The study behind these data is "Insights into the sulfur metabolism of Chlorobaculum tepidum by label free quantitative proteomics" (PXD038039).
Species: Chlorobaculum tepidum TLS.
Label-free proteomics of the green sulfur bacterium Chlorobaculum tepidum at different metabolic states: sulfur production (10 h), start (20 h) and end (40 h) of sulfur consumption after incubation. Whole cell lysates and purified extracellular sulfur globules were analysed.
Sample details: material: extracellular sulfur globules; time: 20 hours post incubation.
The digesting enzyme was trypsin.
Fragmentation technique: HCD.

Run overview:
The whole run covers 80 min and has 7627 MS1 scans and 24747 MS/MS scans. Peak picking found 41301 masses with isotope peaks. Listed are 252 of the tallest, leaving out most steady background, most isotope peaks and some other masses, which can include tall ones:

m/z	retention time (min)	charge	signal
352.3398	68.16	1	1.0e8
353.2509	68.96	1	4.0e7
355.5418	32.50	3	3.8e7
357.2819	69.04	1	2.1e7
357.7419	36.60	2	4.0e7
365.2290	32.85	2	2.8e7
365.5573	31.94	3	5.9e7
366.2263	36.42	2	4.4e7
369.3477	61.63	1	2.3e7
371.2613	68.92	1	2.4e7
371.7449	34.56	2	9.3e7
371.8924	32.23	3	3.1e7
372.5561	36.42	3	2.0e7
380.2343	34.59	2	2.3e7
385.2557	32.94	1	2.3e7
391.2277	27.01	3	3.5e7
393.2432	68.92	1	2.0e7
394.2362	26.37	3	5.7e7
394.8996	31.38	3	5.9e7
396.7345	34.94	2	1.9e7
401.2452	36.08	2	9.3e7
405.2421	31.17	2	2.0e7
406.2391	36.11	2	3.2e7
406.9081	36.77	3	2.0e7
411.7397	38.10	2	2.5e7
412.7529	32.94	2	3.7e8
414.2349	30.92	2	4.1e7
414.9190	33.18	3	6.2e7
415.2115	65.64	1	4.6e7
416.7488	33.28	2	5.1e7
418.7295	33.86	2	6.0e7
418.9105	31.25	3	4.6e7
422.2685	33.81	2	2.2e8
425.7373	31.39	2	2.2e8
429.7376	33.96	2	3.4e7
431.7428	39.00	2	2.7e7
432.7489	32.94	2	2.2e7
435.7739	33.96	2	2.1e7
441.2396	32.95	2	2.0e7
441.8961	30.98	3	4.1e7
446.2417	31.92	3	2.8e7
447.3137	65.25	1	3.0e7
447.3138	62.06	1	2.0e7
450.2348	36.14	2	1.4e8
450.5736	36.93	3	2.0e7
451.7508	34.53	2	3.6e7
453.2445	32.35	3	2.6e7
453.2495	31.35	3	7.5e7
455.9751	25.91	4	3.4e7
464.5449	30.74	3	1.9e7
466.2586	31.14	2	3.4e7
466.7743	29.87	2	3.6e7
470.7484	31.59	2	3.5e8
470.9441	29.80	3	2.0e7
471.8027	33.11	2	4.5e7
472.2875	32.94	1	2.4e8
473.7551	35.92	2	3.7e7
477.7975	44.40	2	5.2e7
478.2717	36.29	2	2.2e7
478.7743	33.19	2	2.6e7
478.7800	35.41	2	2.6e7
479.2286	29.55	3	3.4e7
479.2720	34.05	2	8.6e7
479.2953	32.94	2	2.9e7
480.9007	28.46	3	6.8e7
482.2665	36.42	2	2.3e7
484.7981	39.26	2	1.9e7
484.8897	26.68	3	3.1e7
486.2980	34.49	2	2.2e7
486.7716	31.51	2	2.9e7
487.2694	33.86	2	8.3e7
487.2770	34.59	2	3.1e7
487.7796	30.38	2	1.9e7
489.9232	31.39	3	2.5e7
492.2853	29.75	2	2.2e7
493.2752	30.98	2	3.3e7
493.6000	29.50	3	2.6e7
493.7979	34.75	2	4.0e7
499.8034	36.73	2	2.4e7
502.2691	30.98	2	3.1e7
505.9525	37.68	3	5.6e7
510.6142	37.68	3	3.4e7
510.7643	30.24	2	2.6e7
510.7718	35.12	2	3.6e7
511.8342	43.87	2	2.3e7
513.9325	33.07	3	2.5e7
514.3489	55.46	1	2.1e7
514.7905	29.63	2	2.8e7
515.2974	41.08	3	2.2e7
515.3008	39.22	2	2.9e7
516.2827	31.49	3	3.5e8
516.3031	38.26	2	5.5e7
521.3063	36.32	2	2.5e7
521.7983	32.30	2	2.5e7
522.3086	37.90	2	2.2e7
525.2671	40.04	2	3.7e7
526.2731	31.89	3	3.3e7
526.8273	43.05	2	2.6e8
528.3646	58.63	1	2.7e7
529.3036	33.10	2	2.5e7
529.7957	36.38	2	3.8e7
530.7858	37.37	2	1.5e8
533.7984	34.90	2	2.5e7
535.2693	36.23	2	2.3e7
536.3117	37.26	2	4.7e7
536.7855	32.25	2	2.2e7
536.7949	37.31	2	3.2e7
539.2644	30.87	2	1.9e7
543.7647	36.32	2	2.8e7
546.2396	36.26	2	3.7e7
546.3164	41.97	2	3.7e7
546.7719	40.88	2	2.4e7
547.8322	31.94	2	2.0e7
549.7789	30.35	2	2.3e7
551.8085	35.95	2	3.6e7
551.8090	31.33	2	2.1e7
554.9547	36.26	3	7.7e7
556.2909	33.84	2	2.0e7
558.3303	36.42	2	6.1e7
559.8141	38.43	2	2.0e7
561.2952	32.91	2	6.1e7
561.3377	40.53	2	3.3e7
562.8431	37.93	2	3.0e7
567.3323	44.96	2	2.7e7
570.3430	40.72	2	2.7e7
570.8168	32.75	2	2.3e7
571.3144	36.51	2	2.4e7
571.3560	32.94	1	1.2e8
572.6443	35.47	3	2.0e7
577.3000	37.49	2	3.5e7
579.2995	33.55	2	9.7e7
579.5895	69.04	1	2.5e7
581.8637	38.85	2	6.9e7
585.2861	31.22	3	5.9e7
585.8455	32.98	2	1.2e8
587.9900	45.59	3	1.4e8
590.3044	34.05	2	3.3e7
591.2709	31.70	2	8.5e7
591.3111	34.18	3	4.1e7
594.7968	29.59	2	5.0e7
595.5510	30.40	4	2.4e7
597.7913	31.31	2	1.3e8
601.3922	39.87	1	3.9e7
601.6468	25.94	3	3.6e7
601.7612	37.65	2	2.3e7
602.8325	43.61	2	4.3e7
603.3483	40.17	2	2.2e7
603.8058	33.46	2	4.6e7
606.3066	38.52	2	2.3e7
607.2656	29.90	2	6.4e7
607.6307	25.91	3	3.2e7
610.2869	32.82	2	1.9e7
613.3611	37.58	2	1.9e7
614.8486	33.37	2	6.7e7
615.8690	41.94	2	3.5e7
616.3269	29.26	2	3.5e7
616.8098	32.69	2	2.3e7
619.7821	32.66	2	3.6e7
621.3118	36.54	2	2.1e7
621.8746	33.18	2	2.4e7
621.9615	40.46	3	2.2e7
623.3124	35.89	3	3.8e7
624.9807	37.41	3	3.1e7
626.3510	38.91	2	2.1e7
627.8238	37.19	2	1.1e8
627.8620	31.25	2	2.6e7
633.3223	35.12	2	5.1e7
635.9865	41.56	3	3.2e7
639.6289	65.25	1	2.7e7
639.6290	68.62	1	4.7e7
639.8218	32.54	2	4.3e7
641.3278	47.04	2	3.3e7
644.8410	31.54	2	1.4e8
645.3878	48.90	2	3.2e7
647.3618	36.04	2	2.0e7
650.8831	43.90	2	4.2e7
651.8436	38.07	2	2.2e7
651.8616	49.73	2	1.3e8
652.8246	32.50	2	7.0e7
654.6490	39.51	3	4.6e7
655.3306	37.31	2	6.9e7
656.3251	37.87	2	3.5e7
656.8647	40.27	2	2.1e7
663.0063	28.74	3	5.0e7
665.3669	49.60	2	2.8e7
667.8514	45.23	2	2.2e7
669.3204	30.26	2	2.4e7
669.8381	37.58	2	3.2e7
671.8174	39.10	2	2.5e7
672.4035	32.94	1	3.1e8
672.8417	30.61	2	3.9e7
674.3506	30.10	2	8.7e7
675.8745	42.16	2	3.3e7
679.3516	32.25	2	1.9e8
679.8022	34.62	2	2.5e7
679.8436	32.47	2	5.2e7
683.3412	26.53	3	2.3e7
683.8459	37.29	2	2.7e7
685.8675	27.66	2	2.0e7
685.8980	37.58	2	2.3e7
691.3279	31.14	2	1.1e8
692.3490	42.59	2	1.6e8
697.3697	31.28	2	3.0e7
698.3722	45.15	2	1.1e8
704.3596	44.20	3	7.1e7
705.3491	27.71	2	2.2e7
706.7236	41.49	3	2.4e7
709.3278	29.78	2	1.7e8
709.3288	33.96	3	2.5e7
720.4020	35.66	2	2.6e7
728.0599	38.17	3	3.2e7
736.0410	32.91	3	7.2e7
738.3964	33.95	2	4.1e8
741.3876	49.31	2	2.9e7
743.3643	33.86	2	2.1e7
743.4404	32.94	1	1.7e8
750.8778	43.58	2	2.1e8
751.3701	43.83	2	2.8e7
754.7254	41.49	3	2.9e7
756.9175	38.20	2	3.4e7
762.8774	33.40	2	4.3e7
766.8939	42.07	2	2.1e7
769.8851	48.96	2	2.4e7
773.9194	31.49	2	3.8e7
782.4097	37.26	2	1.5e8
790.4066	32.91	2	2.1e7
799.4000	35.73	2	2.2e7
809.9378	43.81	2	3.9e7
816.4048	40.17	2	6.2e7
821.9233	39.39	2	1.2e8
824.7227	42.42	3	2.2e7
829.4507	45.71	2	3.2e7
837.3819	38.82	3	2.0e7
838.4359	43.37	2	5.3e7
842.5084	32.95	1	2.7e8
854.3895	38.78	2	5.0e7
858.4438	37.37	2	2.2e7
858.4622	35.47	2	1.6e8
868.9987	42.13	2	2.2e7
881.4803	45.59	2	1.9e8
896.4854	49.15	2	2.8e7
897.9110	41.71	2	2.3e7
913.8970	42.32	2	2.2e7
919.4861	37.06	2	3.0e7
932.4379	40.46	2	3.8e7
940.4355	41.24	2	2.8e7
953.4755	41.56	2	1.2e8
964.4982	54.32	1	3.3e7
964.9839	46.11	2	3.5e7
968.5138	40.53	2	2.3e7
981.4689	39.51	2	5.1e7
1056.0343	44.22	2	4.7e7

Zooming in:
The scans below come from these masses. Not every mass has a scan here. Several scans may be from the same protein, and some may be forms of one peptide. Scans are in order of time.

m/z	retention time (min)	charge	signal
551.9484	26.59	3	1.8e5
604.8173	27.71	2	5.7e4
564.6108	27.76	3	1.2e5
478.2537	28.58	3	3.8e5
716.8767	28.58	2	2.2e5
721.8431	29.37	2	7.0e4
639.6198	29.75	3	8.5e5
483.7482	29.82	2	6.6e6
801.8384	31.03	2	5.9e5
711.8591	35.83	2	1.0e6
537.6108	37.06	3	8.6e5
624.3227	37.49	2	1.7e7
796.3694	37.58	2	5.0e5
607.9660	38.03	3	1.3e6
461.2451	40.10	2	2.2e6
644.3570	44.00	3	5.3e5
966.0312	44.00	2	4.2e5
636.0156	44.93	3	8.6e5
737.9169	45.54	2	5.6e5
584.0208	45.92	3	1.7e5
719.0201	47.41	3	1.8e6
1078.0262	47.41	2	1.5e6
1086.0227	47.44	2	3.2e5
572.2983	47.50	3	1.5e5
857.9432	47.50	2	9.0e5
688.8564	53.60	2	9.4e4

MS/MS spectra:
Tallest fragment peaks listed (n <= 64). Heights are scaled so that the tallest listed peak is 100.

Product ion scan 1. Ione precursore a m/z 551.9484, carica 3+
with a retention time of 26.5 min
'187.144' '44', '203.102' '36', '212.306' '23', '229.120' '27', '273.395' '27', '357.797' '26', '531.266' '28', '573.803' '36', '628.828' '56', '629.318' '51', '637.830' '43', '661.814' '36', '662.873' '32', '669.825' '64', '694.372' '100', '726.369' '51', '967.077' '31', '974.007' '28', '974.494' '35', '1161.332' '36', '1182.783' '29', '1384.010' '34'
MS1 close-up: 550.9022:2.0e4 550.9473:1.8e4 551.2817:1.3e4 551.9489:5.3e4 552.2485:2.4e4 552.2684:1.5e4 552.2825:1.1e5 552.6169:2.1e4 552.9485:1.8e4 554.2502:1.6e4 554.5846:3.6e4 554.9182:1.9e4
Fragment ions: y10++ = 669.825, y11++ = 726.369, b2 = 203.102, y10-CH4SO++ = 637.830, y11-CH4SO++ = 694.372
Match: TTIQM[Oxidation]IKDKEM[Oxidation]QR (confidence 60%); something else (confidence 40%)

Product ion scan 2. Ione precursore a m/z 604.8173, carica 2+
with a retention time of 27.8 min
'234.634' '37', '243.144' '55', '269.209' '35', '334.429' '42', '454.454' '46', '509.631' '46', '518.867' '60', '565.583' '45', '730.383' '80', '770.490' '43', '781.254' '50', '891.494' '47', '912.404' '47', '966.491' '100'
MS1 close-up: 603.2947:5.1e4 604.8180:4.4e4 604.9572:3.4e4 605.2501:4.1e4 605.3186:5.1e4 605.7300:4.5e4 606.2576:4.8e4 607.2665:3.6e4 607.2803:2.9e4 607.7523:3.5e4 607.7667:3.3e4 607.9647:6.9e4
Fragment ions: nothing assigned
Match: no peptide assigned

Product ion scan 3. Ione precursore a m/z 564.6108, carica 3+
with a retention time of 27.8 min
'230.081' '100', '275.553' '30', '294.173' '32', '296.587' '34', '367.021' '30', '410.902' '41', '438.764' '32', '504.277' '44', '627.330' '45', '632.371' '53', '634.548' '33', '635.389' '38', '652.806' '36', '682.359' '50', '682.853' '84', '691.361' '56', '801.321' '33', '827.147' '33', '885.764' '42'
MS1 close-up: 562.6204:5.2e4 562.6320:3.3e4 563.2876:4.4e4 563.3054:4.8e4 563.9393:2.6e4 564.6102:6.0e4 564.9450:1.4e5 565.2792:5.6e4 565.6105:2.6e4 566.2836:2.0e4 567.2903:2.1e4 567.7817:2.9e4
Fragment ions: y4 = 504.277, y5 = 632.371, y11++ = 627.330, y12++ = 691.361, y12-H2O++ = 682.359, y12-NH3++ = 682.853
Match: YM[Oxidation]QDGQHAIKEISR (confidence 90%)

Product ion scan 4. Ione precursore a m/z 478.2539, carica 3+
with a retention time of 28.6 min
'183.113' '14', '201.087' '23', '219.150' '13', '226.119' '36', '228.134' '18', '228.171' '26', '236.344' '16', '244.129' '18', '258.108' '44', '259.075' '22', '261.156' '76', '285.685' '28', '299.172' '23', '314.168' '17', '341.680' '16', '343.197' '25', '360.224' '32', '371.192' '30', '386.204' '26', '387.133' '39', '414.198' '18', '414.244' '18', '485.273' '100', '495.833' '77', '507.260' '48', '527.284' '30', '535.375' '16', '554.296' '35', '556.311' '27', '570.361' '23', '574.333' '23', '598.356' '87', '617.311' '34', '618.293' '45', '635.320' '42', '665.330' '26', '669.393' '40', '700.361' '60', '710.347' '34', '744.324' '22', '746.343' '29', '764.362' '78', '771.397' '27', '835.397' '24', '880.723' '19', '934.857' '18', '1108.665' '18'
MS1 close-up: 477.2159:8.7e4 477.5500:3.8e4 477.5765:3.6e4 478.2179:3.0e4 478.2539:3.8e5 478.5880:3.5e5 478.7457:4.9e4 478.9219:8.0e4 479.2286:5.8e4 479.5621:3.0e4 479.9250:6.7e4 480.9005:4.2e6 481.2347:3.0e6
Fragment ions: y2 = 261.156, y3 = 360.224, y4 = 507.260, y5 = 635.320, y6 = 764.362, y7 = 835.397, b2 = 228.171, b5 = 485.273, b6 = 598.356, b7 = 669.393, y2-NH3 = 244.129, y3-NH3 = 343.197, y5-NH3 = 618.293, y6-CH4SO = 700.361, y7-CH4SO = 771.397, a6 = 570.361, int. AE = 201.087, int. EQ = 258.108, int. AADI = 371.192, int. KAAD = 386.204
Match: VKAADIAEQM[Oxidation]VNK (confidence 99%)

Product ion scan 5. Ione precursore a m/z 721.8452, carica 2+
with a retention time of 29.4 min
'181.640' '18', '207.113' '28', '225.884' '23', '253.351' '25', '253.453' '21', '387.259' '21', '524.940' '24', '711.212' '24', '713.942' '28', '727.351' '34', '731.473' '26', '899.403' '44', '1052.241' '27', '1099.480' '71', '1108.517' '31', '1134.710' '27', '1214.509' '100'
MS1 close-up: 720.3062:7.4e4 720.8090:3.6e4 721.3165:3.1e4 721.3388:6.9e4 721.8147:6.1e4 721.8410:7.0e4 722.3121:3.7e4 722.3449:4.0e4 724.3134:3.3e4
Fragment ions: nothing assigned
Match: not identified

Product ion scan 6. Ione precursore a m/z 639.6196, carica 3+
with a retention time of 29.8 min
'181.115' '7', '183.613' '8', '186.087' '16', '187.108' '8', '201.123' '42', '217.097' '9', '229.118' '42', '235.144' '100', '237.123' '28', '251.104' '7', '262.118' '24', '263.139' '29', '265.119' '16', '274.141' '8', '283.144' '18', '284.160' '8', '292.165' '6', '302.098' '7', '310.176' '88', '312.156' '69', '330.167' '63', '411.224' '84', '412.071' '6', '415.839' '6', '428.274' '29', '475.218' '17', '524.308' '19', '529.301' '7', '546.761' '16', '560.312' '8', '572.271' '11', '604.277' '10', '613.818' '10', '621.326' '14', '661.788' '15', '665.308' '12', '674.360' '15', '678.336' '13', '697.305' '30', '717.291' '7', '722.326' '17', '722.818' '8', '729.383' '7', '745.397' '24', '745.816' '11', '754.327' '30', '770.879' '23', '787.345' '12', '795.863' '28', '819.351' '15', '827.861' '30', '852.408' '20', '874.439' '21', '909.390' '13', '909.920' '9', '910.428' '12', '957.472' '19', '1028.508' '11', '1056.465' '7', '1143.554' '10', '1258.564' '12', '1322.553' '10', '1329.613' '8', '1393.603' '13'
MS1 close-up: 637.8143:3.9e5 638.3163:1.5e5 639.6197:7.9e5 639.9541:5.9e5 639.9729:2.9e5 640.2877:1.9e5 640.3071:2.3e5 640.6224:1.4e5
Fragment ions: y5 = 560.312, y6 = 674.360, y7 = 745.397, y8 = 874.439, y10++ = 546.761, y11++ = 604.277, y12++ = 661.788, y13 = 1393.603, y13++ = 697.305, y14++ = 754.327, y15++ = 827.861, y16++ = 909.390, b2 = 263.139, y9-CH4SO = 957.472, y10-CH4SO = 1028.508, y11-CH4SO++ = 572.271, y12-CH4SO = 1258.564, y13-CH4SO = 1329.613, y13-CH4SO++ = 665.308, y14-CH4SO++ = 722.326, y14-NH3++ = 745.816, y15-CH4SO++ = 795.863, y15-NH3++ = 819.351, a2 = 235.144, int. ADD = 302.098
Match: VYFNADDAM[Oxidation]EANARGEK (confidence 99%)

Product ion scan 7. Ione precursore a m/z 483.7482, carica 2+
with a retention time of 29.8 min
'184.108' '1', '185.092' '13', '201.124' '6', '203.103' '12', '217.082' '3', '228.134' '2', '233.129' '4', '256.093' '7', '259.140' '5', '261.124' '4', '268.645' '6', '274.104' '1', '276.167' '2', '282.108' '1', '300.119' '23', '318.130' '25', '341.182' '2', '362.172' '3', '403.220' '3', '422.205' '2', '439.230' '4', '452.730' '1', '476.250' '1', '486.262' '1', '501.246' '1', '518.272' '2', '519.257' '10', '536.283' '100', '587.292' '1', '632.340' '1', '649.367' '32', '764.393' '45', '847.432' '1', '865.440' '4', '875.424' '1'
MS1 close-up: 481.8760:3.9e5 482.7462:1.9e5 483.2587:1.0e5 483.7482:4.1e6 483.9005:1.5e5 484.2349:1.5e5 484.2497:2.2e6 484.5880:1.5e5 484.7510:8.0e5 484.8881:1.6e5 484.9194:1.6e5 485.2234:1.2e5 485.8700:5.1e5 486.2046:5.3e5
Fragment ions: y2 = 276.167, y3 = 439.230, y4 = 536.283, y4++ = 268.645, y5 = 649.367, y6 = 764.393, y7 = 865.440, b2 = 203.103, b3 = 318.130, y2-NH3 = 259.140, y3-NH3 = 422.205, y4-H2O = 518.272, y4-NH3 = 519.257, y5-NH3 = 632.340, y7-H2O = 847.432, b2-H2O = 185.092, b3-H2O = 300.119, int. TD = 217.082, int. PY-CO = 233.129, int. PY = 261.124, int. PYT = 362.172
Match: TTDIPYTR (confidence 99%)

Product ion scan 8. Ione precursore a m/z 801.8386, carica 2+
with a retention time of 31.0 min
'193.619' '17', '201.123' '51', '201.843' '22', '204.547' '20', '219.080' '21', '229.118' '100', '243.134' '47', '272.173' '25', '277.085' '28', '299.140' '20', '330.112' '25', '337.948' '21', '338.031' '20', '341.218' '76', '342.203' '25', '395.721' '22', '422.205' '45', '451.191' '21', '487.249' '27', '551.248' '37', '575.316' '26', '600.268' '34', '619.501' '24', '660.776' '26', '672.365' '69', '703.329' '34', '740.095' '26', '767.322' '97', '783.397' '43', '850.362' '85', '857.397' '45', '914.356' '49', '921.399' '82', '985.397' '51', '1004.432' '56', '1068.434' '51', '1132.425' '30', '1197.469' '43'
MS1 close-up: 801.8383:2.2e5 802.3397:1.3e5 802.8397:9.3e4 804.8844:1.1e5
Fragment ions: y7 = 914.356, y8 = 985.397, y9 = 1132.425, b2 = 229.118, b3 = 342.203, b8 = 921.399, y9-CH4SO = 1068.434, y10-CH4SO = 1197.469, b5-H2O = 600.268, a2 = 201.123
Match: LDLEM[Oxidation]AMTDEM[Dioxidation]QK (confidence 50%); LDLEMAM[Dioxidation]TDEM[Oxidation]QK (confidence 25%); LDLEM[Oxidation]AM[Dioxidation]TDEMQK (confidence 15%)
Localization is not certain.

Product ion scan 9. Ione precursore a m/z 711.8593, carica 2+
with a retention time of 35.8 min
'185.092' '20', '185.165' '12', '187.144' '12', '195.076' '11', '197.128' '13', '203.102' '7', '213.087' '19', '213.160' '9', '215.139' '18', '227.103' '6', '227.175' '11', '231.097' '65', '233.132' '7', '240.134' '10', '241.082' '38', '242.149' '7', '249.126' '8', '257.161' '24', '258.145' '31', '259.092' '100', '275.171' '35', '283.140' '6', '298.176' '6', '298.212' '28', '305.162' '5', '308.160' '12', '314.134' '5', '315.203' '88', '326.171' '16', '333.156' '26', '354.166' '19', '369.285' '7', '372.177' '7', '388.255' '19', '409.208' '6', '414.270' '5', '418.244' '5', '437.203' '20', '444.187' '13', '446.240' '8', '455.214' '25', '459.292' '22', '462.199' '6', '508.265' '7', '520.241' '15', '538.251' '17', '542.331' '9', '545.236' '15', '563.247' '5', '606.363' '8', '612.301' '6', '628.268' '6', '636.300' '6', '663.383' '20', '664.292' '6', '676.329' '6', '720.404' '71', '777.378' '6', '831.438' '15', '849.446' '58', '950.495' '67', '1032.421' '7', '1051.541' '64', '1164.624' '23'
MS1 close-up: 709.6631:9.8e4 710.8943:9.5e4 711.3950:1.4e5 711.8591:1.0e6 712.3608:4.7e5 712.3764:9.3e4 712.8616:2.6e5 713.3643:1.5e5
Fragment ions: y2 = 275.171, y3 = 388.255, y4 = 459.292, y5 = 606.363, y6 = 663.383, y7 = 720.404, y8 = 849.446, y9 = 950.495, y10 = 1051.541, y11 = 1164.624, b2 = 259.092, b3 = 372.177, y2-H2O = 257.161, y2-NH3 = 258.145, y8-H2O = 831.438, b2-H2O = 241.082, b3-H2O = 354.166, b4-H2O = 455.214, a2 = 231.097, int. TT-H2O = 185.092, int. LT-CO = 187.144, int. LT-H2O = 197.128, int. TT = 203.102, int. LT = 215.139, int. IQ = 242.149, int. GGFA = 333.156
Match: EELTTEGGFAIQK (confidence 99%)

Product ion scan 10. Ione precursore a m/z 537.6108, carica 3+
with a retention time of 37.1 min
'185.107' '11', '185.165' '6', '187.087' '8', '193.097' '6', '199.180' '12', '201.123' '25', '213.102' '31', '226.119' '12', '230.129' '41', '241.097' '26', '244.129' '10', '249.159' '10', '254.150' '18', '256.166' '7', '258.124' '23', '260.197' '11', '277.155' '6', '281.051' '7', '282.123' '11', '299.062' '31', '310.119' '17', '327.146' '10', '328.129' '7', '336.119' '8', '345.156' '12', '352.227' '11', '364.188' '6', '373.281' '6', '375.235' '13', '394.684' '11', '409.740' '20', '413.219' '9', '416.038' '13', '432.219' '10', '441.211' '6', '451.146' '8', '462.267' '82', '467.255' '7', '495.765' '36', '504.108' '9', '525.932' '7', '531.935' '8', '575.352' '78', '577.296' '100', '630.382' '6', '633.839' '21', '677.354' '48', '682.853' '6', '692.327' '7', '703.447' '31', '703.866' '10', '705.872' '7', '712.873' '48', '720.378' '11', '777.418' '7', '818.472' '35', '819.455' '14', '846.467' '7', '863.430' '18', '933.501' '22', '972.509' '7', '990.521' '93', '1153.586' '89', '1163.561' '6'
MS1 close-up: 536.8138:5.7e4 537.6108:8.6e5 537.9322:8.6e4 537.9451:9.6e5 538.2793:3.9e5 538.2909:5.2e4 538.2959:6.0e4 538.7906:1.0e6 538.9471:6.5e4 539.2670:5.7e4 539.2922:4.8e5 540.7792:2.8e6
Fragment ions: y3 = 375.235, y4 = 462.267, y5 = 575.352, y6 = 703.447, y6++ = 352.227, y7 = 818.472, y7++ = 409.740, y8 = 933.501, y8++ = 467.255, y9 = 990.521, y9++ = 495.765, y10 = 1153.586, y10++ = 577.296, y11++ = 633.839, y12++ = 677.354, y13++ = 712.873, b2 = 258.124, b3 = 345.156, y9-H2O = 972.509, y13-H2O++ = 703.866, b3-H2O = 327.146, a2 = 230.129, precursor-NH3+++ = 531.935, int. SI = 201.123, int. DK = 244.129, int. IY-CO = 249.159, int. IY = 277.155, int. YGD = 336.119, int. SIY = 364.188, int. YGDD = 451.146
Match: WASIYGDDKLSTVR (confidence 99%)

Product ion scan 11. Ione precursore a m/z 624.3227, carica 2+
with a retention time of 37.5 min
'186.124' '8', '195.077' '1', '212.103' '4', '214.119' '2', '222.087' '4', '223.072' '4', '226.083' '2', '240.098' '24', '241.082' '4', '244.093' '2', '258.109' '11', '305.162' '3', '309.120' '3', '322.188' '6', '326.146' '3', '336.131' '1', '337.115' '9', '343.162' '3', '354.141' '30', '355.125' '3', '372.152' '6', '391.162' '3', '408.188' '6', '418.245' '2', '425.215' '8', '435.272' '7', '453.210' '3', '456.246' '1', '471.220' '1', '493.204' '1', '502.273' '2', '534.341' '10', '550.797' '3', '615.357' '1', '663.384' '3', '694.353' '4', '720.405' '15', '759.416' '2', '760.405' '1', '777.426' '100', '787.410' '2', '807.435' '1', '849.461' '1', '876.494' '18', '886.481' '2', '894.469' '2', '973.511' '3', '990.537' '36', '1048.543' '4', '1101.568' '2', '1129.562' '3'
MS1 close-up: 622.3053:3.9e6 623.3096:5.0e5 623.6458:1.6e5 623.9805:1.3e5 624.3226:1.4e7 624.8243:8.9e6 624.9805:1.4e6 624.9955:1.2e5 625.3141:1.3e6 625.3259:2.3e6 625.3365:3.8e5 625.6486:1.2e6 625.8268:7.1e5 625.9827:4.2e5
Fragment ions: y2 = 322.188, y3 = 435.272, y4 = 534.341, y5 = 663.384, y6 = 720.405, y7 = 777.426, y8 = 876.494, y9 = 990.537, b2 = 258.109, b3 = 372.152, b4 = 471.220, y2-NH3 = 305.162, y3-NH3 = 418.245, y7-H2O = 759.416, y7-NH3 = 760.405, y9-NH3 = 973.511, y10-NH3 = 1101.568, y10-H2O++ = 550.797, b2-H2O = 240.098, b2-NH3 = 241.082, b3-H2O = 354.141, b3-NH3 = 355.125, b4-H2O = 453.210, int. NV-CO = 186.124, int. NV = 214.119, int. GGE-H2O = 226.083, int. GGE = 244.093, int. VGGE = 343.162
Match: EQNVGGEVLFR (confidence 99%)

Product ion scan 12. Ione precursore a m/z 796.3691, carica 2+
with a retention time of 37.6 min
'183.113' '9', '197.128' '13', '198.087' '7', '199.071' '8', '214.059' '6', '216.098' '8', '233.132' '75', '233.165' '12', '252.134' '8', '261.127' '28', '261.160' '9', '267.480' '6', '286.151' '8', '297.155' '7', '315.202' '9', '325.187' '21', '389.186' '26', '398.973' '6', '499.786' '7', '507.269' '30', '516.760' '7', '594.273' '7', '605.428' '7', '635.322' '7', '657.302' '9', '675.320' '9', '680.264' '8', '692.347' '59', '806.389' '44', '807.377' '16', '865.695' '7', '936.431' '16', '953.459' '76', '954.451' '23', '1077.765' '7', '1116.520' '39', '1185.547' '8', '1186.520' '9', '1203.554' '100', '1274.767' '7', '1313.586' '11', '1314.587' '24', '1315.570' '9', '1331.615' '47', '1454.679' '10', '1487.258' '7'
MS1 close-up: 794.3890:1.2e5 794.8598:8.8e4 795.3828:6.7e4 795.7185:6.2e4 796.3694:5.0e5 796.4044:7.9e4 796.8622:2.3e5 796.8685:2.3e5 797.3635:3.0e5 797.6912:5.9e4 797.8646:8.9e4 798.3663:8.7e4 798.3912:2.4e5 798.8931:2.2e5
Fragment ions: y4 = 507.269, y5 = 635.322, y6 = 692.347, y7 = 806.389, y8 = 953.459, y9 = 1116.520, y10 = 1203.554, y11 = 1331.615, b2 = 261.127, b3 = 389.186, y2-NH3 = 286.151, y6-NH3 = 675.320, y8-NH3 = 936.431, y10-H2O = 1185.547, y10-NH3 = 1186.520, y11-NH3 = 1314.587, y11-H2O++ = 657.302, b2-CH4SO = 197.128, b3-CH4SO = 325.187, a2 = 233.132, int. QS-H2O = 198.087, int. QS = 216.098
Match: M[Oxidation]LQSYFNGQGFQR (confidence 99%)

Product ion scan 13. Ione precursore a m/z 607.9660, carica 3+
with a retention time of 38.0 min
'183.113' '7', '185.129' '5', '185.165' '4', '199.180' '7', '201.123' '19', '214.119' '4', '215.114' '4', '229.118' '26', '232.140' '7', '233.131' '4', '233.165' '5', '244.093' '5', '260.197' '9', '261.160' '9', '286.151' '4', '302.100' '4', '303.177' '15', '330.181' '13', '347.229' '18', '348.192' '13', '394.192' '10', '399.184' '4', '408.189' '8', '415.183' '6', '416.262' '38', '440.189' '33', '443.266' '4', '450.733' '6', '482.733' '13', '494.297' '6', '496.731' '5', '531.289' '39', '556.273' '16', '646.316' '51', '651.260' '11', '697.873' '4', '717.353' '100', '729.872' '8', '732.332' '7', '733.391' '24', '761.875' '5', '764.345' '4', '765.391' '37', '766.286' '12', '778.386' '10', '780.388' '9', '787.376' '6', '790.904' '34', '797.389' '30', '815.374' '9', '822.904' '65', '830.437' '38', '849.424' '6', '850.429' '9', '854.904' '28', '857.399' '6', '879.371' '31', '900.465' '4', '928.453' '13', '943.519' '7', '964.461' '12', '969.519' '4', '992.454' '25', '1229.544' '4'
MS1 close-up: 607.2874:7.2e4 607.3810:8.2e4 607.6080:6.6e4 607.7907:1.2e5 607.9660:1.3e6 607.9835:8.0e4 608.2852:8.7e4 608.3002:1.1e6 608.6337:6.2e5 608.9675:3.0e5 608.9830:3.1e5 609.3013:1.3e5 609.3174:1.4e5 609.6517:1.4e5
Fragment ions: y2 = 232.140, y3 = 303.177, y4 = 416.262, y5 = 531.289, y6 = 646.316, y7 = 717.353, y8 = 830.437, y9 = 943.519, y13++ = 761.875, y14++ = 797.389, y15++ = 854.904, b2 = 229.118, b6 = 732.332, b7 = 879.371, b7++ = 440.189, b8 = 992.454, b8++ = 496.731, y2-NH3 = 215.114, y3-NH3 = 286.151, y13-CH4SO++ = 729.872, y14-CH4SO++ = 765.391, y15-CH4SO++ = 822.904, b7-CH4SO = 815.374, b8-CH4SO = 928.453, a2 = 201.123, a8 = 964.461, int. LA = 185.129, int. ADD = 302.100, int. LADD = 415.183
Match: IDAM[Oxidation]REM[Oxidation]ILADDIAGR (confidence 99%)

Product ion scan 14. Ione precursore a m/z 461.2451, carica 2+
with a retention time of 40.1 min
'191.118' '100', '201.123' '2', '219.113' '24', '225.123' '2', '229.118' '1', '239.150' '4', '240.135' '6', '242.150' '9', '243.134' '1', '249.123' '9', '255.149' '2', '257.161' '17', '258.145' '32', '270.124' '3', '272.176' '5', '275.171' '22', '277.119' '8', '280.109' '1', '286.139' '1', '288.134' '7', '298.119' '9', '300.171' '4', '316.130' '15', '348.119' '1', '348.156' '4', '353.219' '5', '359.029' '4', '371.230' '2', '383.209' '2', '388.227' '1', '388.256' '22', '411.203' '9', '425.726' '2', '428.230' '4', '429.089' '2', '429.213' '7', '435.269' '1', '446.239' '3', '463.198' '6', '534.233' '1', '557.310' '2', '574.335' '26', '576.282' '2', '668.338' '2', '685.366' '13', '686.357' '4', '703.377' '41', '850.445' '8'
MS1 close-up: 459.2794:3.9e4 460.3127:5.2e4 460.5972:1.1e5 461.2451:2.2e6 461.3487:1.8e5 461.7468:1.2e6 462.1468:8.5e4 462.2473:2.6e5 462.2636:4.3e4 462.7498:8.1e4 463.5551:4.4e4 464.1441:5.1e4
Fragment ions: y2 = 275.171, y3 = 388.256, y4 = 574.335, y5 = 703.377, y6 = 850.445, y6++ = 425.726, b2 = 219.113, b3 = 348.156, b4 = 534.233, y2-H2O = 257.161, y2-NH3 = 258.145, y3-NH3 = 371.230, y4-NH3 = 557.310, y5-H2O = 685.366, y5-NH3 = 686.357, a2 = 191.118, int. LQ = 242.150, int. FE-CO = 249.123, int. WL-CO = 272.176, int. FE = 277.119, int. EW-CO = 288.134, int. EW-H2O = 298.119, int. WL = 300.171, int. EW = 316.130, int. EWL-H2O = 411.203, int. WLQ = 428.230, int. EWL = 429.213, int. FEW = 463.198, int. FEWL = 576.282
Match: AFEWLQK (confidence 99%)

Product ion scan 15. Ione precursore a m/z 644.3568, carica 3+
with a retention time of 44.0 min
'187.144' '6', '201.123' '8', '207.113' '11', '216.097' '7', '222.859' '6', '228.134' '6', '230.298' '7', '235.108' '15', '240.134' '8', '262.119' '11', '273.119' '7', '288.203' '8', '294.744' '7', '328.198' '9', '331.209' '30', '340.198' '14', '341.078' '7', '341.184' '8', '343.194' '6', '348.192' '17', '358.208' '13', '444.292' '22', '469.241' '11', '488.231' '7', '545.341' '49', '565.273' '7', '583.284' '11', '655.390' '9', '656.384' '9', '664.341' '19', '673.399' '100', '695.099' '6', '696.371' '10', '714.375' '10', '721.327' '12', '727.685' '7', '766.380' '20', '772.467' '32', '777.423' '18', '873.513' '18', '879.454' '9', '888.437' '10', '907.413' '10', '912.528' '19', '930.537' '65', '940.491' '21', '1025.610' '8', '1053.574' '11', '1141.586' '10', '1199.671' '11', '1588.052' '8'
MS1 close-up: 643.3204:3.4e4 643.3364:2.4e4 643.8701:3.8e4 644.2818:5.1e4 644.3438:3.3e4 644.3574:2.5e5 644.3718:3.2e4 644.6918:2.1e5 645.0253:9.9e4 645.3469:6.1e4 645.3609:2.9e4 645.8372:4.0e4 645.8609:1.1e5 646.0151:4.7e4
Fragment ions: y3 = 331.209, y4 = 444.292, y5 = 545.341, y6 = 673.399, y7 = 772.467, y8 = 873.513, y9 = 930.537, b3 = 216.097, b4 = 273.119, b9 = 714.375, b11 = 888.437, y6-H2O = 655.390, y6-H2O++ = 328.198, y9-H2O = 912.528, y10-H2O = 1025.610, y12-H2O = 1199.671, b6-H2O = 469.241, b8-H2O = 583.284, b9-H2O = 696.371, b14-H2O = 1141.586, int. IS = 201.123, int. VQ = 228.134, int. QTL = 343.194
Match: AGSGLTGGISSLGTVQTLGVR (confidence 99%)

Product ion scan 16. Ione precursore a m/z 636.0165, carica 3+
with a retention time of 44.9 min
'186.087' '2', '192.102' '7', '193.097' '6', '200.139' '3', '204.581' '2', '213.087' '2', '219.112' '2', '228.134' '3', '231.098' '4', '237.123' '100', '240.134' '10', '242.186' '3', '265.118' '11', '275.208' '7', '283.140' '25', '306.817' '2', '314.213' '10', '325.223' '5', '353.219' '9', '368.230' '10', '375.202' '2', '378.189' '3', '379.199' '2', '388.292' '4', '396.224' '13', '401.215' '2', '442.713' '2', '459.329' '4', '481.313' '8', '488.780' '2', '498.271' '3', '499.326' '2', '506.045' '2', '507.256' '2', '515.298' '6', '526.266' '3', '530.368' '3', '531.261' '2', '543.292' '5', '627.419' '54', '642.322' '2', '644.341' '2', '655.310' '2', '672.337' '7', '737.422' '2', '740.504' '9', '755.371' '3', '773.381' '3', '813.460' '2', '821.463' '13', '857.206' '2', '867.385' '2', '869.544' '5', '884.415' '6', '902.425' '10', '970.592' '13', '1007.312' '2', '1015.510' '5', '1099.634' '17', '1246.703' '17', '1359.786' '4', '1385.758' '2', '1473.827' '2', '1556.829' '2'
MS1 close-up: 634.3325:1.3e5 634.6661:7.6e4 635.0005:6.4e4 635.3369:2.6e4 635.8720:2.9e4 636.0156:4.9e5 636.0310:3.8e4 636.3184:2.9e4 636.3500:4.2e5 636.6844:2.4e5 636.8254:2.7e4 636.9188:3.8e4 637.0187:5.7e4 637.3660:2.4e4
Fragment ions: y2 = 275.208, y3 = 388.292, y4 = 459.329, y5 = 530.368, y6 = 627.419, y6++ = 314.213, y7 = 740.504, y8 = 869.544, y9 = 970.592, y10 = 1099.634, y11 = 1246.703, y12 = 1359.786, y13 = 1473.827, y13++ = 737.422, y15++ = 821.463, b2 = 265.118, b6-H2O = 642.322, a2 = 237.123, int. AN = 186.087, int. NL-CO = 200.139, int. ET-H2O = 213.087, int. NL = 228.134, int. ET = 231.098, int. PAA = 240.134, int. LK = 242.186, int. PAN = 283.140, int. IPAA = 353.219, int. NLF = 375.202, int. PANL = 396.224, int. PAALK = 481.313, int. PANLF = 543.292, int. PANLFE = 672.337
Match: TYPANLFETEIPAALKK (confidence 99%)

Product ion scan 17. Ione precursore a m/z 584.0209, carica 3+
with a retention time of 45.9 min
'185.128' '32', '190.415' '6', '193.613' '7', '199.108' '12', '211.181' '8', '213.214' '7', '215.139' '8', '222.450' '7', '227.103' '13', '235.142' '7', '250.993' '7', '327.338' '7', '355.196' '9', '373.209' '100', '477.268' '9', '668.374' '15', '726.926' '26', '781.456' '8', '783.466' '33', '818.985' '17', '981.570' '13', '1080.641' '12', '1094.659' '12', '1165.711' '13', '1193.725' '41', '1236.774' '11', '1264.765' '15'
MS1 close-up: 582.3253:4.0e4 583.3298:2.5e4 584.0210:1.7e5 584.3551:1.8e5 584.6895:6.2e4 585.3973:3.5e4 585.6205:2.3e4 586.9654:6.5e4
Fragment ions: y3 = 373.209, y13++ = 726.926, y14++ = 783.466, y15++ = 818.985, b2 = 185.128, y3-H2O = 355.196, int. PE-CO = 199.108, int. TL = 215.139, int. PE = 227.103
Match: IALSVRPDLVTLVPEK (confidence 90%)

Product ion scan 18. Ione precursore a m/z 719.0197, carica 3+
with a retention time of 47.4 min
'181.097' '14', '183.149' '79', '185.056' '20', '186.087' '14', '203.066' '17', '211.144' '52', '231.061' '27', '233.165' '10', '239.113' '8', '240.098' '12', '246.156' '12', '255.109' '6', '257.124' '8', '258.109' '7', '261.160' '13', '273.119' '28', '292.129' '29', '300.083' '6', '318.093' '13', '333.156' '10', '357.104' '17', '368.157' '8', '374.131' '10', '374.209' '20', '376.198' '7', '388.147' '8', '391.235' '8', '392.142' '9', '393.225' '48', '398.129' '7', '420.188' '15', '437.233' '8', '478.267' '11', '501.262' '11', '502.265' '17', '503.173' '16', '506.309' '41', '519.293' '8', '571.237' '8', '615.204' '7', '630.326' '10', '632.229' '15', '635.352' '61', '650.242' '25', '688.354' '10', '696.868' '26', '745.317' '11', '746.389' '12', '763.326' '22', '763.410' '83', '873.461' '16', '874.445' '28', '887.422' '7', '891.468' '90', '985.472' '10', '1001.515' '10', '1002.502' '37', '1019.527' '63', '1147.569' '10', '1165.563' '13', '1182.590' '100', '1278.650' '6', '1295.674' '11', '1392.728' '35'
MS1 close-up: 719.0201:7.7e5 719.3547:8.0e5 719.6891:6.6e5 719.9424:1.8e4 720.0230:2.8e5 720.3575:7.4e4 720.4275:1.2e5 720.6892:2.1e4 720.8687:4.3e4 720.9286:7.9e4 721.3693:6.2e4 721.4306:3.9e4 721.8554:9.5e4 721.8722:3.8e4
Fragment ions: y2 = 246.156, y3 = 393.225, y4 = 506.309, y5 = 635.352, y6 = 763.410, y7 = 891.468, y8 = 1019.527, y9 = 1182.590, y10 = 1295.674, y11 = 1392.728, y11++ = 696.868, b2 = 231.061, b3 = 318.093, b5 = 503.173, b6 = 650.242, b7 = 763.326, y3-NH3 = 376.198, y6-NH3 = 746.389, y7-H2O = 873.461, y7-NH3 = 874.445, y7-H2O++ = 437.233, y8-H2O = 1001.515, y8-NH3 = 1002.502, y8-H2O++ = 501.262, y9-NH3 = 1165.563, y10-NH3 = 1278.650, y11-NH3++ = 688.354, b3-H2O = 300.083, b4-H2O = 357.104, b6-H2O = 632.229, b7-H2O = 745.317, a2 = 203.066, int. LP-CO = 183.149, int. GQ = 186.087, int. LP = 211.144, int. FL-CO = 233.165, int. QE-H2O = 240.098, int. SGQ-H2O = 255.109, int. QQ = 257.124, int. QE = 258.109, int. FL = 261.160, int. SGQ = 273.119, int. YQ = 292.129, int. GQF = 333.156, int. PIY = 374.209, int. DSGQ = 388.147, int. YQQ = 420.188, int. PIYQ = 502.265, int. PIYQQ = 630.326
Match: DDSGQFLPIYQQQEIFAR (confidence 99%)

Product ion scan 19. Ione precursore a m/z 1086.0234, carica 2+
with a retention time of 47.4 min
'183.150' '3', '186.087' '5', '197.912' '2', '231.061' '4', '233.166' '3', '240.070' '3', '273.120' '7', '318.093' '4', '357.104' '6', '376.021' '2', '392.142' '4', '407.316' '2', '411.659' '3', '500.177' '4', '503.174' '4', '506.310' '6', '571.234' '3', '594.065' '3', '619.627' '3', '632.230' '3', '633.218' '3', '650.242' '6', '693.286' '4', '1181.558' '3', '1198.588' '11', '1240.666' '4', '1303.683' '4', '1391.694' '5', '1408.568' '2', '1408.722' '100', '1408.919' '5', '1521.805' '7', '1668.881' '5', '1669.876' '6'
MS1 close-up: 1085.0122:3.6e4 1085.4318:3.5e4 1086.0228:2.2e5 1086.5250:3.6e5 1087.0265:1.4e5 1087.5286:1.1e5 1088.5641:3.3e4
Fragment ions: nothing assigned
Match: no confident match

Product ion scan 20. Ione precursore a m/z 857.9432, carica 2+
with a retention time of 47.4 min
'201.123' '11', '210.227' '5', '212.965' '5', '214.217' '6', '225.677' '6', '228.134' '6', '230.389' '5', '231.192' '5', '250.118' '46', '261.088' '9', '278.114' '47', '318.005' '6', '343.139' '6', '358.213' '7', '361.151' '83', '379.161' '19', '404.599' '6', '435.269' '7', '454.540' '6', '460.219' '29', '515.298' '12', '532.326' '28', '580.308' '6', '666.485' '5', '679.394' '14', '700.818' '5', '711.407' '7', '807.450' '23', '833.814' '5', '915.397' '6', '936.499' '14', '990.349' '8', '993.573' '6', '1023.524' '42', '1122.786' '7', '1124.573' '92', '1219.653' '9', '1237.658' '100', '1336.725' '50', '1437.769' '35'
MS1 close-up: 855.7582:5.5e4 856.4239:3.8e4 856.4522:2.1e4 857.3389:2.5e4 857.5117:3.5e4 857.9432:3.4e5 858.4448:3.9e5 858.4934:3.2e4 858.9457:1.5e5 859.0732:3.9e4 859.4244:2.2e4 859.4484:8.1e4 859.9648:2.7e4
Fragment ions: y3 = 435.269, y4 = 532.326, y5 = 679.394, y6 = 807.450, y7 = 936.499, y8 = 1023.524, y9 = 1124.573, y10 = 1237.658, y11 = 1336.725, y12 = 1437.769, b2 = 278.114, b3 = 379.161, y4-NH3 = 515.298, y10-H2O = 1219.653, b2-NH3 = 261.088, b3-H2O = 361.151, b4-H2O = 460.219, a2 = 250.118, int. TV = 201.123, int. PFI = 358.213
Match: NYTVITSEQFPFIR (confidence 99%)

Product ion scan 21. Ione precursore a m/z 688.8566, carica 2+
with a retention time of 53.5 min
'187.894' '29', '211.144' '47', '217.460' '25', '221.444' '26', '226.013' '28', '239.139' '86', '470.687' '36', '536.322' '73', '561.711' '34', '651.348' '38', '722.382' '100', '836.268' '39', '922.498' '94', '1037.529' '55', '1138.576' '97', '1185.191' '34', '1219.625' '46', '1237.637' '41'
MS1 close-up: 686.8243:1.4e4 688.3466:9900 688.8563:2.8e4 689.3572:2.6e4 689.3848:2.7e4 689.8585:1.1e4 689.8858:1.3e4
Fragment ions: y4 = 536.322, y5 = 651.348, y6 = 722.382, y8 = 922.498, y9 = 1037.529, y10 = 1138.576, y11 = 1237.637, b2 = 239.139, y11-H2O = 1219.625, a2 = 211.144
Match: [Acetyl]-PVTDSIADFITR (confidence 99%)

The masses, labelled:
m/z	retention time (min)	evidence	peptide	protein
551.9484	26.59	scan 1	TTIQM[Oxidation]IKDKEM[Oxidation]QR (uncertain)	bchM, if the peptide is right
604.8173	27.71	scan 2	unassigned	-
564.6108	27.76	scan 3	YM[Oxidation]QDGQHAIKEISR	rpsH
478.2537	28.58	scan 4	VKAADIAEQM[Oxidation]VNK	bchM
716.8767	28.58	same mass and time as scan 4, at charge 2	VKAADIAEQM[Oxidation]VNK	bchM
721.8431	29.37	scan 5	unassigned	-
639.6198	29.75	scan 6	VYFNADDAM[Oxidation]EANARGEK	ppd
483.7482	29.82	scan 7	TTDIPYTR	rpsH
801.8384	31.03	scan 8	LDLEM[Oxidation]AMTDEM[Dioxidation]QK (site uncertain)	pdxJ
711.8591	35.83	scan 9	EELTTEGGFAIQK	pdxJ
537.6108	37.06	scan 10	WASIYGDDKLSTVR	bchM
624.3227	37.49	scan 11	EQNVGGEVLFR	rpsH
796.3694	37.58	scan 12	M[Oxidation]LQSYFNGQGFQR	bchM
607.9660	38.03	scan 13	IDAM[Oxidation]REM[Oxidation]ILADDIAGR	ppd
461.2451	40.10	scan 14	AFEWLQK	bchM
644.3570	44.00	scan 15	AGSGLTGGISSLGTVQTLGVR	Protein-export membrane protein SecG (Q8KEF2)
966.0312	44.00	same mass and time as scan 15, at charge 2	AGSGLTGGISSLGTVQTLGVR	Protein-export membrane protein SecG (Q8KEF2)
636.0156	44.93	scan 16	TYPANLFETEIPAALKK	ppd
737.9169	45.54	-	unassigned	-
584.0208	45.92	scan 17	IALSVRPDLVTLVPEK	pdxJ
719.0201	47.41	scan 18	DDSGQFLPIYQQQEIFAR	ppd
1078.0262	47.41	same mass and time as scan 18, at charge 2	DDSGQFLPIYQQQEIFAR	ppd
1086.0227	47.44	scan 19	unassigned	-
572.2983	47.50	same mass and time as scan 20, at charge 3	NYTVITSEQFPFIR	rpsH
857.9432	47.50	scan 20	NYTVITSEQFPFIR	rpsH
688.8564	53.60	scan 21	[Acetyl]-PVTDSIADFITR	rpsH

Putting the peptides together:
- Scans 3, 7, 11, 20 and 21: 5 peptides of Small ribosomal subunit protein uS8 (rpsH, P59031). These scans cover residues 2-13, 24-31, 48-61, 66-79 and 119-129 of its 131 residues.
- Scans 4, 10, 12 and 14: 4 peptides of Magnesium protoporphyrin IX methyltransferase (bchM, Q8KB38). These scans cover residues 14-40, 54-60 and 90-102 of its 232 residues. Scan 1 may belong here too.
- Scans 6, 13, 16 and 18: 4 peptides of Pyruvate, phosphate dikinase (ppd, Q8KBV0). These scans cover residues 72-88, 433-449, 616-631 and 823-840 of its 915 residues.
- Scans 8, 9 and 17: 3 peptides of Pyridoxine 5'-phosphate synthase (pdxJ, Q8KFJ5). These scans cover residues 66-94 and 96-108 of its 237 residues.